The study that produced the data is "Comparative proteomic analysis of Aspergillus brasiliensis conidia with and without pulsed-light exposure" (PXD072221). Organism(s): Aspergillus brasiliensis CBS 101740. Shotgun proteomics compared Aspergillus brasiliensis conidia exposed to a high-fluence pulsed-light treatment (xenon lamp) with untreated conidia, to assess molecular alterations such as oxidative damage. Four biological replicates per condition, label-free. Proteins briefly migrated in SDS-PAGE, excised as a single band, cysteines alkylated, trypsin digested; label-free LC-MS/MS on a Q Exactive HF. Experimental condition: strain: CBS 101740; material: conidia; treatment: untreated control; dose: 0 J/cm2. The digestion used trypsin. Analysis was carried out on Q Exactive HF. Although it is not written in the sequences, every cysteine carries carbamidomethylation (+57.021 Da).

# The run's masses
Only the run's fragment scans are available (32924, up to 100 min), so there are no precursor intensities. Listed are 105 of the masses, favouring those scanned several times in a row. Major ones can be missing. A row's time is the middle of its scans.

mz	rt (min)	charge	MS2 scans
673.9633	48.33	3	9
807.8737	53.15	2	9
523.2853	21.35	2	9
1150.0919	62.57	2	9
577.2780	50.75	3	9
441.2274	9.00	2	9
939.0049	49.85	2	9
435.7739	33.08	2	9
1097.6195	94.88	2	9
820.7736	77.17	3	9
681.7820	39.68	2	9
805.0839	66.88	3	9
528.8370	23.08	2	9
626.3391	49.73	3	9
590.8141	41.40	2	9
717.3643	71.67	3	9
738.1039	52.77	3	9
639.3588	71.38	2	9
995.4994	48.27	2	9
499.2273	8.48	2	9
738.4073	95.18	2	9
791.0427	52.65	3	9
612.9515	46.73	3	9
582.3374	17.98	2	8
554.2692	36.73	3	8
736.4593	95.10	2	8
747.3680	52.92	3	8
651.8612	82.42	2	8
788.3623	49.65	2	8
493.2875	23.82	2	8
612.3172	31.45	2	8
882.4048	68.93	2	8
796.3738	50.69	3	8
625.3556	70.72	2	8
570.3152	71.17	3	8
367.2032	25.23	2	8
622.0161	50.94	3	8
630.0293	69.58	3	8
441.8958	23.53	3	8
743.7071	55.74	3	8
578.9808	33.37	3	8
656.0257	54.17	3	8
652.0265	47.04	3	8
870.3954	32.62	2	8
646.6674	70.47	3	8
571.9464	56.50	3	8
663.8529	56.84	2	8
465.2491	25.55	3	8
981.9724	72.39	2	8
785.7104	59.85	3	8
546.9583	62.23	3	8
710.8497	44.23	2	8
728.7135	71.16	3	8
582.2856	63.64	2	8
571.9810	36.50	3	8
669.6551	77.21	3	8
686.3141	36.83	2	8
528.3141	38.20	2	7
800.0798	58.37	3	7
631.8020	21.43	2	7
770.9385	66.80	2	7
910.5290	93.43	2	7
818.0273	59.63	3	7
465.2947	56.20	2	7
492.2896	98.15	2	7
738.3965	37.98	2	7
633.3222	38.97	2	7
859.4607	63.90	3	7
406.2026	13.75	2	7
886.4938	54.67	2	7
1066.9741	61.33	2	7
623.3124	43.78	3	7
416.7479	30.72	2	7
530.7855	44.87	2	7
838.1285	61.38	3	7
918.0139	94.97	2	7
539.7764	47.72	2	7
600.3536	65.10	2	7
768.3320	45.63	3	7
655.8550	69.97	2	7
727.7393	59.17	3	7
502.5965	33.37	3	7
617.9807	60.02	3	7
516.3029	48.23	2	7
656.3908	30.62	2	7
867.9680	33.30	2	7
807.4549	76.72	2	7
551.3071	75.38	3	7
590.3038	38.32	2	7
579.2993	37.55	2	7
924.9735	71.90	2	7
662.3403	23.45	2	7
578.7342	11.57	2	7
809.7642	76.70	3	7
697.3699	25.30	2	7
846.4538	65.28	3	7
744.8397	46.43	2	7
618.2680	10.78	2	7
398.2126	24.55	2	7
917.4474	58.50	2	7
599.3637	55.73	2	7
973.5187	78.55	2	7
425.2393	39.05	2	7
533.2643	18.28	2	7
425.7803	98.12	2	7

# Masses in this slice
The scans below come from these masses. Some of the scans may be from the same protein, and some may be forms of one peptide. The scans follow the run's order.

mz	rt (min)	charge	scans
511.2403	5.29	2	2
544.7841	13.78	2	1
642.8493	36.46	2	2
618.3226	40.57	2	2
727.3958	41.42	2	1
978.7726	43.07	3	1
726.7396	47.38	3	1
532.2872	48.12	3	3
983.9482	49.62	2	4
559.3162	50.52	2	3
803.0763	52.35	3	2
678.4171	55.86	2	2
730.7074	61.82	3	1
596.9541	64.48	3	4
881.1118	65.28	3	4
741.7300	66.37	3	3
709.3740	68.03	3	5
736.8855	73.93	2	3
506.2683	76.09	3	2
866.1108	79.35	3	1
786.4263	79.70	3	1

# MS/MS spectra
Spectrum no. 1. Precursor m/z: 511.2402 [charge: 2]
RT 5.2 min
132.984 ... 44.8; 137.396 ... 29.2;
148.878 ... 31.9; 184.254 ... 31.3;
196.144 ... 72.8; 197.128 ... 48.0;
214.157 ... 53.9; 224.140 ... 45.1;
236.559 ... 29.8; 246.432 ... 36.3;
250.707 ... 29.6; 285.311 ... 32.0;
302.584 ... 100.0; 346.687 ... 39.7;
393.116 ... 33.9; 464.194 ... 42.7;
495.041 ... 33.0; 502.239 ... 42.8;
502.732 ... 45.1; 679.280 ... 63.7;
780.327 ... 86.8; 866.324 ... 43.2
Assignment: QLTSQCER (confidence 0.90)
Protein: Alcohol dehydrogenase-like N-terminal domain-containing protein (ASPBRDRAFT_45633, A0A1L9UCB3)
Explained peaks: 214.157: a2; 224.140: b2-18; 464.194: y3; 502.239: parent-18^2; 502.732: parent-17^2; 679.280: y5; 780.327: y6

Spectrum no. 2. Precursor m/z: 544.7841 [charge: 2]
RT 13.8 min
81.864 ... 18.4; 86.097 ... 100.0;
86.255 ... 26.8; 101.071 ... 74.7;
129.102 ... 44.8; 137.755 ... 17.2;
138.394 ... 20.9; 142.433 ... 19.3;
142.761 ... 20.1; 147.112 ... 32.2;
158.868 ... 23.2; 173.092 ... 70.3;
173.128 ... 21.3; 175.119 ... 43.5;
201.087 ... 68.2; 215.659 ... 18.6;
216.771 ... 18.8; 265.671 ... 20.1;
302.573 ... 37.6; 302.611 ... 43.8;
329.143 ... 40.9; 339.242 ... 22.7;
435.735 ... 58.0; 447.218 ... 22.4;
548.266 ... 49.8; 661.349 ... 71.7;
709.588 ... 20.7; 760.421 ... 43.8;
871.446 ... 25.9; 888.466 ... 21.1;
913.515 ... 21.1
Assignment: AEQVLTNADK (confidence 0.99)
Protein: Fimbrin (ASPBRDRAFT_59044, A0A1L9U7G7)
Explained peaks: 86.097: immonium L/I; 101.071: immonium Q; 129.102: y1-18; 147.112: y1; 173.092: a2; 201.087: b2; 329.143: b3; 435.735: y8-18^2; 447.218: y4; 548.266: y5; 661.349: y6; 760.421: y7; 871.446: y8-17

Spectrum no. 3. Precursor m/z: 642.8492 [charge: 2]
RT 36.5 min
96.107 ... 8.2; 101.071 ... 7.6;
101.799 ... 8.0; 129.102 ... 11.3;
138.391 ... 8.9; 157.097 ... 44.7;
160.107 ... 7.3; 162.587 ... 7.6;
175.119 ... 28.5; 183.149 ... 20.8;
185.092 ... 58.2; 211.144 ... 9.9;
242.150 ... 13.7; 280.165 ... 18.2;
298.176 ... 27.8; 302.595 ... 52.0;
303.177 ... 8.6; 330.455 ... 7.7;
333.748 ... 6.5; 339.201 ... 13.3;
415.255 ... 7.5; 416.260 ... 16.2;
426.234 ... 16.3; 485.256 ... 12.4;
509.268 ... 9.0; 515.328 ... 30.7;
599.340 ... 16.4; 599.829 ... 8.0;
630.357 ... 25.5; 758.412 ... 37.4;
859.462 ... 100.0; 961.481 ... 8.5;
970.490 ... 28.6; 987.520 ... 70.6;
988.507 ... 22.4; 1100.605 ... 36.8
Assignment: SPLQTQDVLQR (confidence 0.99)
Protein: Fimbrin (ASPBRDRAFT_59044, A0A1L9U7G7)
Explained peaks: 101.071: immonium Q; 157.097: a2; 175.119: y1; 183.149: internal-PL-28; 185.092: b2; 211.144: internal-PL; 242.150: internal-LQ; 280.165: b3-18; 298.176: b3; 303.177: y2; 339.201: internal-PLQ; 416.260: y3; 426.234: b4; 485.256: y8-18^2; 509.268: b5-18; 515.328: y4; 630.357: y5; 758.412: y6; 859.462: y7; 970.490: y8-17; 987.520: y8; 1100.605: y9

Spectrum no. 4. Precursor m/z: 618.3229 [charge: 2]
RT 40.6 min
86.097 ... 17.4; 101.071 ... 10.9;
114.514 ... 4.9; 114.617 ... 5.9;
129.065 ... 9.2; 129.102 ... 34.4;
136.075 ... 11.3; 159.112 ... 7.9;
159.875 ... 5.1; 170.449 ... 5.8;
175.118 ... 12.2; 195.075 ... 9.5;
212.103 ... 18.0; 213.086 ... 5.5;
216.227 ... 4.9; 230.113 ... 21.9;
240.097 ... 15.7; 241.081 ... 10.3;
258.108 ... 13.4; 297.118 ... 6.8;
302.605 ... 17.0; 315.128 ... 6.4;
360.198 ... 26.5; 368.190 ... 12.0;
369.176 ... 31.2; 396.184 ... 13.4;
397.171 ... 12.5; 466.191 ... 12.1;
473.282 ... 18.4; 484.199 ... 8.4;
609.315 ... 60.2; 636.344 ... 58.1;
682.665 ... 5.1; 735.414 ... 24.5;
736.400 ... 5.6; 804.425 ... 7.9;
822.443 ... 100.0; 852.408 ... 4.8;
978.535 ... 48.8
Assignment: QEGVSVYLGGAR (confidence 0.99)
Protein: aldehyde dehydrogenase (NAD(+)) (ASPBRDRAFT_33923, A0A1L9U790)
Explained peaks: 86.097: immonium L/I; 101.071: a1; 129.065: internal-GA; 136.075: immonium Y; 175.118: y1; 230.113: a2; 240.097: b2-18; 241.081: b2-17; 258.108: b2; 297.118: b3-18; 315.128: b3; 360.198: y4; 396.184: b4-18; 397.171: b4-17; 473.282: y5; 484.199: b5-17; 609.315: parent-18^2; 636.344: y6; 735.414: y7; 822.443: y8; 978.535: y10

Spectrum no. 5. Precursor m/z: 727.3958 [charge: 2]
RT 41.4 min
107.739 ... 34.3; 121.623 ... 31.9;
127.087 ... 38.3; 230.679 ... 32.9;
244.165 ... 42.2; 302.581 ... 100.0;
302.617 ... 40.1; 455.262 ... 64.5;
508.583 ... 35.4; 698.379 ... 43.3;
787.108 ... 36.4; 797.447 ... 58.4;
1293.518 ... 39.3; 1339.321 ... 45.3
Assignment: AMGGAGLVVATAPNPK (confidence 0.90)
Protein: Enoyl reductase (ER) domain-containing protein (ASPBRDRAFT_131303, A0A1L9UD52)
Explained peaks: 244.165: y2; 455.262: y4; 698.379: y7; 797.447: y8

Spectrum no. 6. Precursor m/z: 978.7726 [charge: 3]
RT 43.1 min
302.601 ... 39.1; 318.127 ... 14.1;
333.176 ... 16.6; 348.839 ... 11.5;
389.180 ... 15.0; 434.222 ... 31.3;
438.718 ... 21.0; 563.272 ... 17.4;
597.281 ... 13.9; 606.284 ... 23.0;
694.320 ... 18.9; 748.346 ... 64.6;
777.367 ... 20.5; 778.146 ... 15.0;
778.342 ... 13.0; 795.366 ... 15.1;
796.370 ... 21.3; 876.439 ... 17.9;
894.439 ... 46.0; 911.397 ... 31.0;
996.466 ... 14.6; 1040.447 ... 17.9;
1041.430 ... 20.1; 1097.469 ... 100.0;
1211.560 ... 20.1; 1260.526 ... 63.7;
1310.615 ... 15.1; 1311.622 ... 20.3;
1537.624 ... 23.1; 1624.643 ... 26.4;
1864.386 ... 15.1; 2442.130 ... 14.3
Assignment: AVGHSGNATVTTDVSNYYGEYGQETGEK (confidence 0.99)
Protein: Alcohol dehydrogenase-like N-terminal domain-containing protein (ASPBRDRAFT_45633, A0A1L9UCB3)
Explained peaks: 318.127: internal-TTD; 333.176: y3; 389.180: b9-18^2; 434.222: y4; 438.718: b10-18^2; 563.272: y5; 597.281: b13-18^2; 606.284: b13^2; 694.320: b8; 748.346: y7; 777.367: b9-18; 778.342: b9-17; 795.366: b9; 876.439: b10-18; 894.439: b10; 911.397: y8; 1040.447: y9; 1097.469: y10; 1211.560: b13; 1260.526: y11; 1310.615: b14; 1311.622: b14 13C; 1537.624: y13; 1624.643: y14

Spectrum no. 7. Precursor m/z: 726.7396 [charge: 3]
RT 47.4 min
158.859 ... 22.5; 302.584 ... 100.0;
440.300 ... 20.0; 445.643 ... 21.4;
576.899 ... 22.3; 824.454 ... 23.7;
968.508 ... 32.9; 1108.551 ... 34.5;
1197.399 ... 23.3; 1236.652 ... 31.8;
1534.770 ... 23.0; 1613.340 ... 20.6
Assignment: KLSEALAQVKDEQSYIVVR via the M+2 peak (confidence 0.60)
Protein: GOLD domain-containing protein (ASPBRDRAFT_41550, A0A1L9UQI3), if the peptide is right
Explained peaks: 824.454: y14^2; 1108.551: y9; 1236.652: y10

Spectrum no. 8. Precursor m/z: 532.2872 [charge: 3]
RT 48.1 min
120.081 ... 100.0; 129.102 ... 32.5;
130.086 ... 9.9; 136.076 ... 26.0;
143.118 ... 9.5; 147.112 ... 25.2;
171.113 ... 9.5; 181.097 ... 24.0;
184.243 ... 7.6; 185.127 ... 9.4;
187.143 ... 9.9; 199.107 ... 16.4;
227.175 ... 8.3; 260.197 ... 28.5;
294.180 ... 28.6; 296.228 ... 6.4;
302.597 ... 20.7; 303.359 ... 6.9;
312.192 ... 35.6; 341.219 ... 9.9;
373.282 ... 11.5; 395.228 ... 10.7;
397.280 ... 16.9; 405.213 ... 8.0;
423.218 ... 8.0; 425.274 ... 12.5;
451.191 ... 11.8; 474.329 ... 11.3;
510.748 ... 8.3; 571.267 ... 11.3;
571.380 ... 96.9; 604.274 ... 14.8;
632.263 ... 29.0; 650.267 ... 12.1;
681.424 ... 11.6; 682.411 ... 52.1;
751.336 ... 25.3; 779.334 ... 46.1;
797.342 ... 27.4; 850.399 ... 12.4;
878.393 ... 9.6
Assignment: EGDKGYFVQPTILK (confidence 0.99)
Protein: aldehyde dehydrogenase (NAD(+)) (ASPBRDRAFT_33923, A0A1L9U790)
Explained peaks: 120.081: immonium F; 129.102: y1-18; 130.086: y1-17; 136.076: immonium Y; 147.112: y1; 171.113: internal-PT-28; 181.097: internal-PT-18; 187.143: y3^2; 199.107: internal-PT; 227.175: internal-IL; 260.197: y2; 294.180: internal-PTI-18; 312.192: internal-PTI; 341.219: y6-18^2; 373.282: y3; 425.274: internal-PTIL; 474.329: y4; 571.380: y5; 632.263: b6-18; 681.424: y6-18; 682.411: y6-17; 779.334: b7-18; 797.342: b7; 878.393: b8-18

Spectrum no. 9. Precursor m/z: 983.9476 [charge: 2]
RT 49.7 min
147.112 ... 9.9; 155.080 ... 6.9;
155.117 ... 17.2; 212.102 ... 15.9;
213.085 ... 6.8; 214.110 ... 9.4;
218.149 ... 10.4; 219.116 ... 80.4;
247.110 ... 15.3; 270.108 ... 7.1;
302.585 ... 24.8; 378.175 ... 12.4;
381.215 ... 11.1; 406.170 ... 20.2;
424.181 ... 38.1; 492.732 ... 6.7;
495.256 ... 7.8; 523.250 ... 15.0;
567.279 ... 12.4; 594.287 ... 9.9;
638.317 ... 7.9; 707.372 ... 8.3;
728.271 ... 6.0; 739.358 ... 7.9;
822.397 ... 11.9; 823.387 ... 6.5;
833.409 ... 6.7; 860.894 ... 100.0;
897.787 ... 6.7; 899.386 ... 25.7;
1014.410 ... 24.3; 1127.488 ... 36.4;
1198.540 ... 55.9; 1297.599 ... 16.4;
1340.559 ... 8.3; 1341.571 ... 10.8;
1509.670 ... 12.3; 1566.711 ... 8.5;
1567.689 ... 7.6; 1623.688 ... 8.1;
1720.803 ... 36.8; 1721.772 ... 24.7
Assignment: M[Oxidation]VPGGPDVALDCTAGEYAK (confidence 0.99)
Protein: Alcohol dehydrogenase-like N-terminal domain-containing protein (ASPBRDRAFT_45633, A0A1L9UCB3)
Explained peaks: 147.112: y1; 155.080: internal-PG; 212.102: internal-PGG; 213.085: internal-PD; 218.149: y2; 219.116: a2; 247.110: b2; 270.108: internal-GPD; 381.215: y3; 424.181: internal-PGGPD; 523.250: internal-PGGPDV; 567.279: y5; 638.317: y6; 739.358: y7; 822.397: b9-18; 860.894: y17^2; 899.386: y8; 1014.410: y9; 1127.488: y10; 1198.540: y11; 1297.599: y12; 1509.670: y14; 1566.711: y15; 1720.803: y17

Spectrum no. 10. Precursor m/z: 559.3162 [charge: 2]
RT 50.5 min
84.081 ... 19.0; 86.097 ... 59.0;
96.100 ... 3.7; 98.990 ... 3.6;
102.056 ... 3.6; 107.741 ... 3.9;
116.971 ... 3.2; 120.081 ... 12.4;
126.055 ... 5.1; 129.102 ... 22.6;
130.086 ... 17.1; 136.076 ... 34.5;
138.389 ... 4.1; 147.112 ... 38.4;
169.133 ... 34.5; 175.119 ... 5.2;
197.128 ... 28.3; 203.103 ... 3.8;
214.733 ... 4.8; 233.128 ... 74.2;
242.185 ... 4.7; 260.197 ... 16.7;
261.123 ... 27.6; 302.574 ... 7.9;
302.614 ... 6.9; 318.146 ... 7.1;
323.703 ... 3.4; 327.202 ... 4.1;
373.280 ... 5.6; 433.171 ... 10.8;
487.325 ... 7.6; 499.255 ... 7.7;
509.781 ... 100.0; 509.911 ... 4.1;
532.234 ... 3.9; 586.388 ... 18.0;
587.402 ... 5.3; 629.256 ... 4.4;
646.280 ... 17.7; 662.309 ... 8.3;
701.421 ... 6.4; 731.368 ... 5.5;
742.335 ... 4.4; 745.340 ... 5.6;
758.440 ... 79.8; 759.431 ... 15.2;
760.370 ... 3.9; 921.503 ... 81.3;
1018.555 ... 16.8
Assignment: VPYGDVNLLK (confidence 0.99)
Protein: Alcohol dehydrogenase-like N-terminal domain-containing protein (ASPBRDRAFT_45633, A0A1L9UCB3)
Explained peaks: 84.081: immonium K-17; 86.097: immonium L/I; 129.102: y1-18; 130.086: y1-17; 136.076: immonium Y; 147.112: y1; 169.133: a2; 197.128: b2; 233.128: internal-PY-28; 242.185: y2-18; 260.197: y2; 261.123: internal-PY; 318.146: internal-PYG; 327.202: internal-VNL; 373.280: y3; 433.171: internal-PYGD; 487.325: y4; 509.781: y9^2; 532.234: b5; 586.388: y5; 646.280: internal-PYGDVN; 701.421: y6; 758.440: y7; 921.503: y8; 1018.555: y9

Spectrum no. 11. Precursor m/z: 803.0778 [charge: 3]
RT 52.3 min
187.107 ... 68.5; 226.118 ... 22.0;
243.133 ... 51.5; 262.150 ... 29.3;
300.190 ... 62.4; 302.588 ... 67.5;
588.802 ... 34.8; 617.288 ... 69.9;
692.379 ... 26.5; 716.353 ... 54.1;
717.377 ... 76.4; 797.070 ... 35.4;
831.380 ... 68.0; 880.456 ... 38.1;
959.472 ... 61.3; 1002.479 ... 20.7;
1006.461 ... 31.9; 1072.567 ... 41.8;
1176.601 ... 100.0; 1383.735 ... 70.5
Relative to scan 8, the neutral mass is about 812.37 Da heavier. Moved by the same mass: scan 8's y1 to 959.472 (y8 here), y2 to 1072.567 (y9 here), y5 to 1383.735 (y12 here).
Assignment: EGDKGYFVQPTILKDVPEESR (confidence 0.90)
Protein: aldehyde dehydrogenase (NAD(+)) (ASPBRDRAFT_33923, A0A1L9U790)
Explained peaks: 226.118: internal-QP; 262.150: y2; 617.288: y5; 692.379: y12^2; 716.353: y6; 797.070: parent-18^3; 831.380: y7; 959.472: y8; 1006.461: b9-18; 1072.567: y9; 1383.735: y12

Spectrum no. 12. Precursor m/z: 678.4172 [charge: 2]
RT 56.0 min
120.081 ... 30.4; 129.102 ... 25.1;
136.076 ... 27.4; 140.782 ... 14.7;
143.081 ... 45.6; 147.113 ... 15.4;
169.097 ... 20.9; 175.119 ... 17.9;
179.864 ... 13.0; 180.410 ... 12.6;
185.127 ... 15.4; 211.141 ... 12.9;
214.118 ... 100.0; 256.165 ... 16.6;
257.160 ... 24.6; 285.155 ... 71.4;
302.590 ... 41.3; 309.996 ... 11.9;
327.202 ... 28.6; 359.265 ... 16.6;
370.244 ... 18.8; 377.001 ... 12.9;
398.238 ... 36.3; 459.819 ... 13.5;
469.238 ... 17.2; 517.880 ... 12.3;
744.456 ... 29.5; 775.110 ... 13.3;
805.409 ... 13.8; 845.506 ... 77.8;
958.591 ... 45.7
Assignment: AAAALITGNTIVIK (confidence 0.99)
Protein: aldehyde dehydrogenase (NAD(+)) (ASPBRDRAFT_33923, A0A1L9U790)
Explained peaks: 129.102: y1-18; 143.081: b2; 147.113: y1; 185.127: internal-AL; 214.118: b3; 256.165: internal-AAL; 257.160: a4; 285.155: b4; 327.202: internal-AAAL; 359.265: y3; 370.244: a5; 398.238: b5; 744.456: y7; 845.506: y8; 958.591: y9

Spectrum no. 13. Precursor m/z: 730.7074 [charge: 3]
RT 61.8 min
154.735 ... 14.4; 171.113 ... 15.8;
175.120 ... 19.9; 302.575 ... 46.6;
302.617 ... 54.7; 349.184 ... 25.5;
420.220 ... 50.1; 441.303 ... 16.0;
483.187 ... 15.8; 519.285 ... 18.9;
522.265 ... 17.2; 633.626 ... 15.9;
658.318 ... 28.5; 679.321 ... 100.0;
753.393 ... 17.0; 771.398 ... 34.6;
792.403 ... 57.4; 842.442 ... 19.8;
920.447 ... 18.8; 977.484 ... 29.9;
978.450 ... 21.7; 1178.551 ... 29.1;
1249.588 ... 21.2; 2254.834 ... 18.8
Assignment: AVPAAAM[Oxidation]SILANSGQICVASSR (confidence 0.99)
Protein: aldehyde dehydrogenase (NAD(+)) (ASPBRDRAFT_33923, A0A1L9U790)
Explained peaks: 171.113: b2; 175.120: y1; 349.184: y3; 420.220: y4; 519.285: y5; 679.321: y6; 792.403: y7; 920.447: y8; 977.484: y9; 1178.551: y11; 1249.588: y12

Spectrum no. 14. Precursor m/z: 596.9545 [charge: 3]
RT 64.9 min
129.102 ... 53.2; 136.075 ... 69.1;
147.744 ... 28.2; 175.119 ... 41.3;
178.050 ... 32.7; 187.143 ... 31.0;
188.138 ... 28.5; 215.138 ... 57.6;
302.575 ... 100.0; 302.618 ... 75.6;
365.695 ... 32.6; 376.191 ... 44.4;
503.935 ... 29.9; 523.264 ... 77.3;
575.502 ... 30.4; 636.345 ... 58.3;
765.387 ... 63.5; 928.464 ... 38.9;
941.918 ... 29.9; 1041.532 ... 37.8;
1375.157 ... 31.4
Assignment: LEDM[Oxidation]DKLYELFSNR (confidence 0.99)
Protein: Alcohol dehydrogenase-like N-terminal domain-containing protein (ASPBRDRAFT_45633, A0A1L9UCB3)
Explained peaks: 136.075: immonium Y; 175.119: y1; 215.138: a2; 376.191: y3; 523.264: y4; 636.345: y5; 765.387: y6; 1041.532: y8

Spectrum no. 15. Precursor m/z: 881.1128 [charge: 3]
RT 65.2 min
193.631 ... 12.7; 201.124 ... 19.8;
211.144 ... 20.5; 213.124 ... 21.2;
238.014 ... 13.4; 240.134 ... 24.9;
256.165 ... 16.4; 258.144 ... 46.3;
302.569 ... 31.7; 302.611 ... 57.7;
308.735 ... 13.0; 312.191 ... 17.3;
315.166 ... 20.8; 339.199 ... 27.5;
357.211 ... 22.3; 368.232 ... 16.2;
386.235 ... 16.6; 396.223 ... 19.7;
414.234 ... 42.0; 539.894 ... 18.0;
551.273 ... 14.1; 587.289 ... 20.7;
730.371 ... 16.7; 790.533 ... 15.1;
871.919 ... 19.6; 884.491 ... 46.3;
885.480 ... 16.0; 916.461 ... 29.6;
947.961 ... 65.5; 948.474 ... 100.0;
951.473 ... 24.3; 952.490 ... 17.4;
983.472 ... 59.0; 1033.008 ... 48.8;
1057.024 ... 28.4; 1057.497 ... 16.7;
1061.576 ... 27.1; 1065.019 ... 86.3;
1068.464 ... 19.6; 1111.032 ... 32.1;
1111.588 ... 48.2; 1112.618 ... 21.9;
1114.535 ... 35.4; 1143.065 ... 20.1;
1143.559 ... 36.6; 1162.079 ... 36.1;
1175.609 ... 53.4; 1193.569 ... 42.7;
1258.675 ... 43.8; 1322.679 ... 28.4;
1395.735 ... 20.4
Assignment: VGVTGVYAGYTNHFNIGALM[Oxidation]QTGVR (confidence 0.90)
Protein: Alcohol dehydrogenase-like N-terminal domain-containing protein (ASPBRDRAFT_45633, A0A1L9UCB3)
Explained peaks: 240.134: internal-GVT-18; 256.165: b3; 258.144: internal-GVT; 315.166: internal-GVTG; 339.199: b4-18; 357.211: b4; 386.235: a5; 396.223: b5-18; 414.234: b5; 730.371: y13^2; 884.491: y9-64; 947.961: y17^2; 948.474: y9; 951.473: y18-64^2; 983.472: y18^2; 1033.008: b20-17^2; 1061.576: y10; 1065.019: y19^2; 1114.535: y20^2; 1143.065: y21^2; 1143.559: y21^2 13C; 1175.609: y11; 1193.569: y22^2; 1258.675: y12-64; 1322.679: y12; 1395.735: y13-64

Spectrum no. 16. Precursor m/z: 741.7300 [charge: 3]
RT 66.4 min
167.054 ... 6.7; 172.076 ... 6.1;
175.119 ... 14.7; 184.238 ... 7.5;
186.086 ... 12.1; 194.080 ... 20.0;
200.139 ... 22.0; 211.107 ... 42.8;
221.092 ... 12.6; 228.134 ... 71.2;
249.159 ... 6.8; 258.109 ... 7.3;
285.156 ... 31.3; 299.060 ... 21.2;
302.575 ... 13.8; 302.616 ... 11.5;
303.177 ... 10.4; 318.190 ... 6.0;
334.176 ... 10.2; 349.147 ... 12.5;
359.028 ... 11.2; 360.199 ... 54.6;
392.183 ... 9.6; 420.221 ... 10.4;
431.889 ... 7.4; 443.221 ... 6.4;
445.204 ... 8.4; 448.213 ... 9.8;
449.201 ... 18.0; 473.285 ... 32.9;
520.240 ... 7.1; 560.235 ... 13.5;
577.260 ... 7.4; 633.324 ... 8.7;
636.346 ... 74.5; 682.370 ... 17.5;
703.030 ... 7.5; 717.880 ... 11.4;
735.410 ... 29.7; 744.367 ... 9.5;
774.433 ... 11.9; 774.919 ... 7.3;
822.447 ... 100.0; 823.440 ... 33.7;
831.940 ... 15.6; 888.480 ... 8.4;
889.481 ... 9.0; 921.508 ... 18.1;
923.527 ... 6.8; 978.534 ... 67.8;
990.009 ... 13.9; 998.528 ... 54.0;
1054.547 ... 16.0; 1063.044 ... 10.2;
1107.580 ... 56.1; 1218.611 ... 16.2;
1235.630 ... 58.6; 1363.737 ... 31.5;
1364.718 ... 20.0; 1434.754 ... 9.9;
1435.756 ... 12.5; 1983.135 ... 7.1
Against scan 4, the neutral mass is about 987.54 Da heavier. Shared peaks include that scan's y1, y4, y5, y6, y7, y8 and y10.
Assignment: VQGYLDLAKQEGVSVYLGGAR (confidence 0.99)
Protein: aldehyde dehydrogenase (NAD(+)) (ASPBRDRAFT_33923, A0A1L9U790)
Explained peaks: 175.119: y1; 186.086: internal-QG; 200.139: a2; 211.107: b2-17; 221.092: internal-GY; 228.134: b2; 258.109: internal-QE; 285.156: b3; 303.177: y3; 334.176: internal-GYL; 349.147: internal-QGY; 360.199: y4; 392.183: internal-YLD; 420.221: a4; 443.221: internal-KQEG; 448.213: b4; 449.201: internal-GYLD; 473.285: y5; 636.346: y6; 682.370: y13^2; 717.880: y14^2; 735.410: y7; 774.433: y15^2; 822.447: y8; 823.440: y16-17^2; 831.940: y16^2; 888.480: y17^2; 921.508: y9; 978.534: y10; 990.009: y19-17^2; 998.528: y19^2; 1107.580: y11; 1218.611: y12-17; 1235.630: y12; 1363.737: y13; 1434.754: y14; 1435.756: y14 13C

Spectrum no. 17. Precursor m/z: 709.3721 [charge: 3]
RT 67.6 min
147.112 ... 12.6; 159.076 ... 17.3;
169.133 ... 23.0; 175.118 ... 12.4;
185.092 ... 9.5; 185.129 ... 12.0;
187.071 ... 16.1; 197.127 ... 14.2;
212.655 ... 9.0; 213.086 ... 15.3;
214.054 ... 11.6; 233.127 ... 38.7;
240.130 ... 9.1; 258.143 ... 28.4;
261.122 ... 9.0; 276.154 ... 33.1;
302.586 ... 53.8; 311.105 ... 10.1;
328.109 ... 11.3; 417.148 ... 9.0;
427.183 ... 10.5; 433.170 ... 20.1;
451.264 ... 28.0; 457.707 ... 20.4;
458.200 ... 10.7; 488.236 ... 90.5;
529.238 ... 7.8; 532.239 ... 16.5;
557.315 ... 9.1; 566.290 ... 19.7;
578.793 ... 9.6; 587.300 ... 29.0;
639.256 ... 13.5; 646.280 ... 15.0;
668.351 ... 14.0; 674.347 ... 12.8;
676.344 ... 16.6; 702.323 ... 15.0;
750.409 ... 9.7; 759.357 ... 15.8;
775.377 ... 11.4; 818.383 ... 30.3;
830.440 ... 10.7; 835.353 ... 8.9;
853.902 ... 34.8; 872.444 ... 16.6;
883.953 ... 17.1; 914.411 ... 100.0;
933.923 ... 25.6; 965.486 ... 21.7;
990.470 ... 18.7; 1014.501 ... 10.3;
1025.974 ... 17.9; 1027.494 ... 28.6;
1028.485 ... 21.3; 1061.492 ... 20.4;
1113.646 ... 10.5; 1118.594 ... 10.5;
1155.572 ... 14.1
Relative to scan 10, this peptide measures about 1008.48 Da heavier. The peaks in common include that scan's b2, b5 and y1.
Assignment: VPYGDVNLLKLPDDVPDEK (confidence 0.99)
Protein: Alcohol dehydrogenase-like N-terminal domain-containing protein (ASPBRDRAFT_45633, A0A1L9UCB3)
Explained peaks: 147.112: y1; 169.133: a2; 197.127: b2; 258.143: y2-18; 276.154: y2; 427.183: internal-PDDV; 433.170: internal-PYGD; 457.707: y8^2; 488.236: y4; 532.239: b5; 587.300: y5; 639.256: internal-PDDVPD; 646.280: internal-PYGDVN; 676.344: y18^3; 702.323: y6; 883.953: y16^2; 914.411: y8; 965.486: y17^2; 1027.494: y9; 1155.572: y10

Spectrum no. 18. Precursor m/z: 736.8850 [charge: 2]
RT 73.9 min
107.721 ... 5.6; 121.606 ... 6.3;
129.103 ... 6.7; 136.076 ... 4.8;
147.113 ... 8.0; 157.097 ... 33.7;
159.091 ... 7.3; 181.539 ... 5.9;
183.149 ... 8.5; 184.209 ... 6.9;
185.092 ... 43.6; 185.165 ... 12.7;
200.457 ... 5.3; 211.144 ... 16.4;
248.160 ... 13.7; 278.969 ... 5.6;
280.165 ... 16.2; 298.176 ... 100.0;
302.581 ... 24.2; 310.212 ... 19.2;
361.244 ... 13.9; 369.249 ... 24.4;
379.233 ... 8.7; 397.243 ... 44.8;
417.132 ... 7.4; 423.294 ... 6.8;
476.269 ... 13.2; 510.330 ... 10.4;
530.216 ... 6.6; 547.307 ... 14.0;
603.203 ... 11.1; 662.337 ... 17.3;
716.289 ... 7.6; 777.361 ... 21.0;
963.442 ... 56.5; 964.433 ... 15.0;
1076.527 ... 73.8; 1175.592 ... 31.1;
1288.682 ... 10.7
Assignment: SPLVIWDDADLTK (confidence 0.99)
Protein: aldehyde dehydrogenase (NAD(+)) (ASPBRDRAFT_33923, A0A1L9U790)
Explained peaks: 129.103: y1-18; 147.113: y1; 157.097: a2; 159.091: immonium W; 183.149: internal-PL-28; 185.092: b2; 211.144: internal-PL; 248.160: y2; 280.165: b3-18; 298.176: b3; 310.212: internal-PLV; 361.244: y3; 369.249: a4; 379.233: b4-18; 397.243: b4; 423.294: internal-PLVI; 476.269: y4; 510.330: b5; 547.307: y5; 662.337: y6; 777.361: y7; 963.442: y8; 1076.527: y9; 1175.592: y10; 1288.682: y11

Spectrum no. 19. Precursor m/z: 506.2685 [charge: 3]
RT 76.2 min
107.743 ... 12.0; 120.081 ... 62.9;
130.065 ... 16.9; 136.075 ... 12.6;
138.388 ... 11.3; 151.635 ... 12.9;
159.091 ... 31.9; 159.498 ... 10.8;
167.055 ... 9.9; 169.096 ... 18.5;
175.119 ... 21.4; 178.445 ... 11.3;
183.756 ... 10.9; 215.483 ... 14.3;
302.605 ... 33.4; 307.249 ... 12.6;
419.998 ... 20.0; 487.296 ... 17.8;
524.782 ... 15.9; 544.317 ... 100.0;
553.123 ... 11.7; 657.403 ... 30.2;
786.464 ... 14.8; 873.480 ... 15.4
Assignment: AAFPAWSELGALQR (confidence 0.90)
Protein: aldehyde dehydrogenase (NAD(+)) (ASPBRDRAFT_33923, A0A1L9U790)
Explained peaks: 120.081: immonium F; 159.091: immonium W; 169.096: internal-PA; 175.119: y1; 487.296: y4; 544.317: y5; 657.403: y6; 873.480: y8

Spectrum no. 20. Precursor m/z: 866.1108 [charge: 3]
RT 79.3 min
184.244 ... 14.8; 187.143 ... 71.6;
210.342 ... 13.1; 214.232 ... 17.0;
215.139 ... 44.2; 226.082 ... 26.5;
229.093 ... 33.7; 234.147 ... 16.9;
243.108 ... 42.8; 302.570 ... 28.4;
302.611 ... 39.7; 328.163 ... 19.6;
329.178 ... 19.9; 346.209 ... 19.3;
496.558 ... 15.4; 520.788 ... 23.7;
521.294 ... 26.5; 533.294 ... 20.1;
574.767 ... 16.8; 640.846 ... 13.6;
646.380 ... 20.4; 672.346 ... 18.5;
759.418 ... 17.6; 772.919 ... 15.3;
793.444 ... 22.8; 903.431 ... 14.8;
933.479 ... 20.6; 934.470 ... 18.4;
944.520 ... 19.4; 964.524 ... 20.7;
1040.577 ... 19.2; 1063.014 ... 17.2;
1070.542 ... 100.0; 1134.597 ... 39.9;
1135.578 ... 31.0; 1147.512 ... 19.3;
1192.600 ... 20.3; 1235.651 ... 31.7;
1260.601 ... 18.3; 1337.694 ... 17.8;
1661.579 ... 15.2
Assignment: unassigned

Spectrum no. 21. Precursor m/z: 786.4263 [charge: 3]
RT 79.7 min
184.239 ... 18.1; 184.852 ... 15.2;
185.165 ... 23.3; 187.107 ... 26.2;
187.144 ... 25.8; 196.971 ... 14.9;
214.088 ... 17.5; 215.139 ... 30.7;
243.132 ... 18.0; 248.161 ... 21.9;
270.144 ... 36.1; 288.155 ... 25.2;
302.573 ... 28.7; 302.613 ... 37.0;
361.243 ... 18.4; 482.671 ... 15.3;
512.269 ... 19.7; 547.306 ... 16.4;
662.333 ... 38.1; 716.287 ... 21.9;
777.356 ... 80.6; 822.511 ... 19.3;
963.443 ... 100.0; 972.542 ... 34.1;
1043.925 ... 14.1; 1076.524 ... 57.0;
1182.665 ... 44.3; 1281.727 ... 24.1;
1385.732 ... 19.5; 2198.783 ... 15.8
Relative to scan 18, this peptide measures about 884.50 Da heavier. The peaks in common include that scan's y2, y3, y5, y6, y7, y8 and y9. Moved by the same mass: that scan's b3 to 1182.665 (b12 here), b4 to 1281.727 (b13 here).
Assignment: SVTLELGGKSPLVIWDDADLTK (confidence 0.99)
Protein: aldehyde dehydrogenase (NAD(+)) (ASPBRDRAFT_33923, A0A1L9U790)
Explained peaks: 187.107: b2; 187.144: internal-TL-28; 215.139: internal-TL; 243.132: internal-LE; 248.161: y2; 270.144: b3-18; 288.155: b3; 361.243: y3; 512.269: b5-18; 547.306: y5; 662.333: y6; 777.356: y7; 963.443: y8; 972.542: b10; 1076.524: y9; 1182.665: b12; 1281.727: b13; 1385.732: y12

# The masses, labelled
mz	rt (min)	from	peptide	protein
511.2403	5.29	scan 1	QLTSQCER	Alcohol dehydrogenase-like N-terminal domain-containing protein (A0A1L9UCB3)
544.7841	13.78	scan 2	AEQVLTNADK	Fimbrin (A0A1L9U7G7)
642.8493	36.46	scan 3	SPLQTQDVLQR	Fimbrin (A0A1L9U7G7)
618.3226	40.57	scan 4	QEGVSVYLGGAR	aldehyde dehydrogenase (NAD(+)) (A0A1L9U790)
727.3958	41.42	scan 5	AMGGAGLVVATAPNPK	Enoyl reductase (ER) domain-containing protein (A0A1L9UD52)
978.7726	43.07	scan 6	AVGHSGNATVTTDVSNYYGEYGQETGEK	Alcohol dehydrogenase-like N-terminal domain-containing protein (A0A1L9UCB3)
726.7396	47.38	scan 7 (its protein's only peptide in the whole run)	KLSEALAQVKDEQSYIVVR via the M+2 peak (uncertain)	GOLD domain-containing protein (A0A1L9UQI3), if the peptide is right (rests on one peptide)
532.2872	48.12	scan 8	EGDKGYFVQPTILK	aldehyde dehydrogenase (NAD(+)) (A0A1L9U790)
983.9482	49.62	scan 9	M[Oxidation]VPGGPDVALDCTAGEYAK	Alcohol dehydrogenase-like N-terminal domain-containing protein (A0A1L9UCB3)
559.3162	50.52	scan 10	VPYGDVNLLK	Alcohol dehydrogenase-like N-terminal domain-containing protein (A0A1L9UCB3)
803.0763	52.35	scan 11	EGDKGYFVQPTILKDVPEESR	aldehyde dehydrogenase (NAD(+)) (A0A1L9U790)
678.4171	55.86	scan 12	AAAALITGNTIVIK	aldehyde dehydrogenase (NAD(+)) (A0A1L9U790)
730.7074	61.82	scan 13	AVPAAAM[Oxidation]SILANSGQICVASSR	aldehyde dehydrogenase (NAD(+)) (A0A1L9U790)
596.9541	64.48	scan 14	LEDM[Oxidation]DKLYELFSNR	Alcohol dehydrogenase-like N-terminal domain-containing protein (A0A1L9UCB3)
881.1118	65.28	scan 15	VGVTGVYAGYTNHFNIGALM[Oxidation]QTGVR	Alcohol dehydrogenase-like N-terminal domain-containing protein (A0A1L9UCB3)
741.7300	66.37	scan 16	VQGYLDLAKQEGVSVYLGGAR	aldehyde dehydrogenase (NAD(+)) (A0A1L9U790)
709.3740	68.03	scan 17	VPYGDVNLLKLPDDVPDEK	Alcohol dehydrogenase-like N-terminal domain-containing protein (A0A1L9UCB3)
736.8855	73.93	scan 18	SPLVIWDDADLTK	aldehyde dehydrogenase (NAD(+)) (A0A1L9U790)
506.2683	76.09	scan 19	AAFPAWSELGALQR	aldehyde dehydrogenase (NAD(+)) (A0A1L9U790)
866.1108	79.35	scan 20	no label	-
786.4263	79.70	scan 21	SVTLELGGKSPLVIWDDADLTK	aldehyde dehydrogenase (NAD(+)) (A0A1L9U790)

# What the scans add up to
- Scans 1, 6, 9, 10, 14, 15 and 17: 7 peptides of Alcohol dehydrogenase-like N-terminal domain-containing protein (ASPBRDRAFT_45633, A0A1L9UCB3). These scans cover residues 13-40, 139-146, 184-202, 295-313, 346-370 and 407-420 of its 447 residues.
- Scans 2 and 3: 2 peptides of Fimbrin (ASPBRDRAFT_59044, A0A1L9U7G7). These scans cover residues 338-358 of its 647 residues.
- Scans 4, 8, 11, 12, 13, 16, 18, 19 and 21: 9 peptides of aldehyde dehydrogenase (NAD(+)) (ASPBRDRAFT_33923, A0A1L9U790). These scans cover residues 65-78, 171-184, 256-299 and 346-387 of its 489 residues.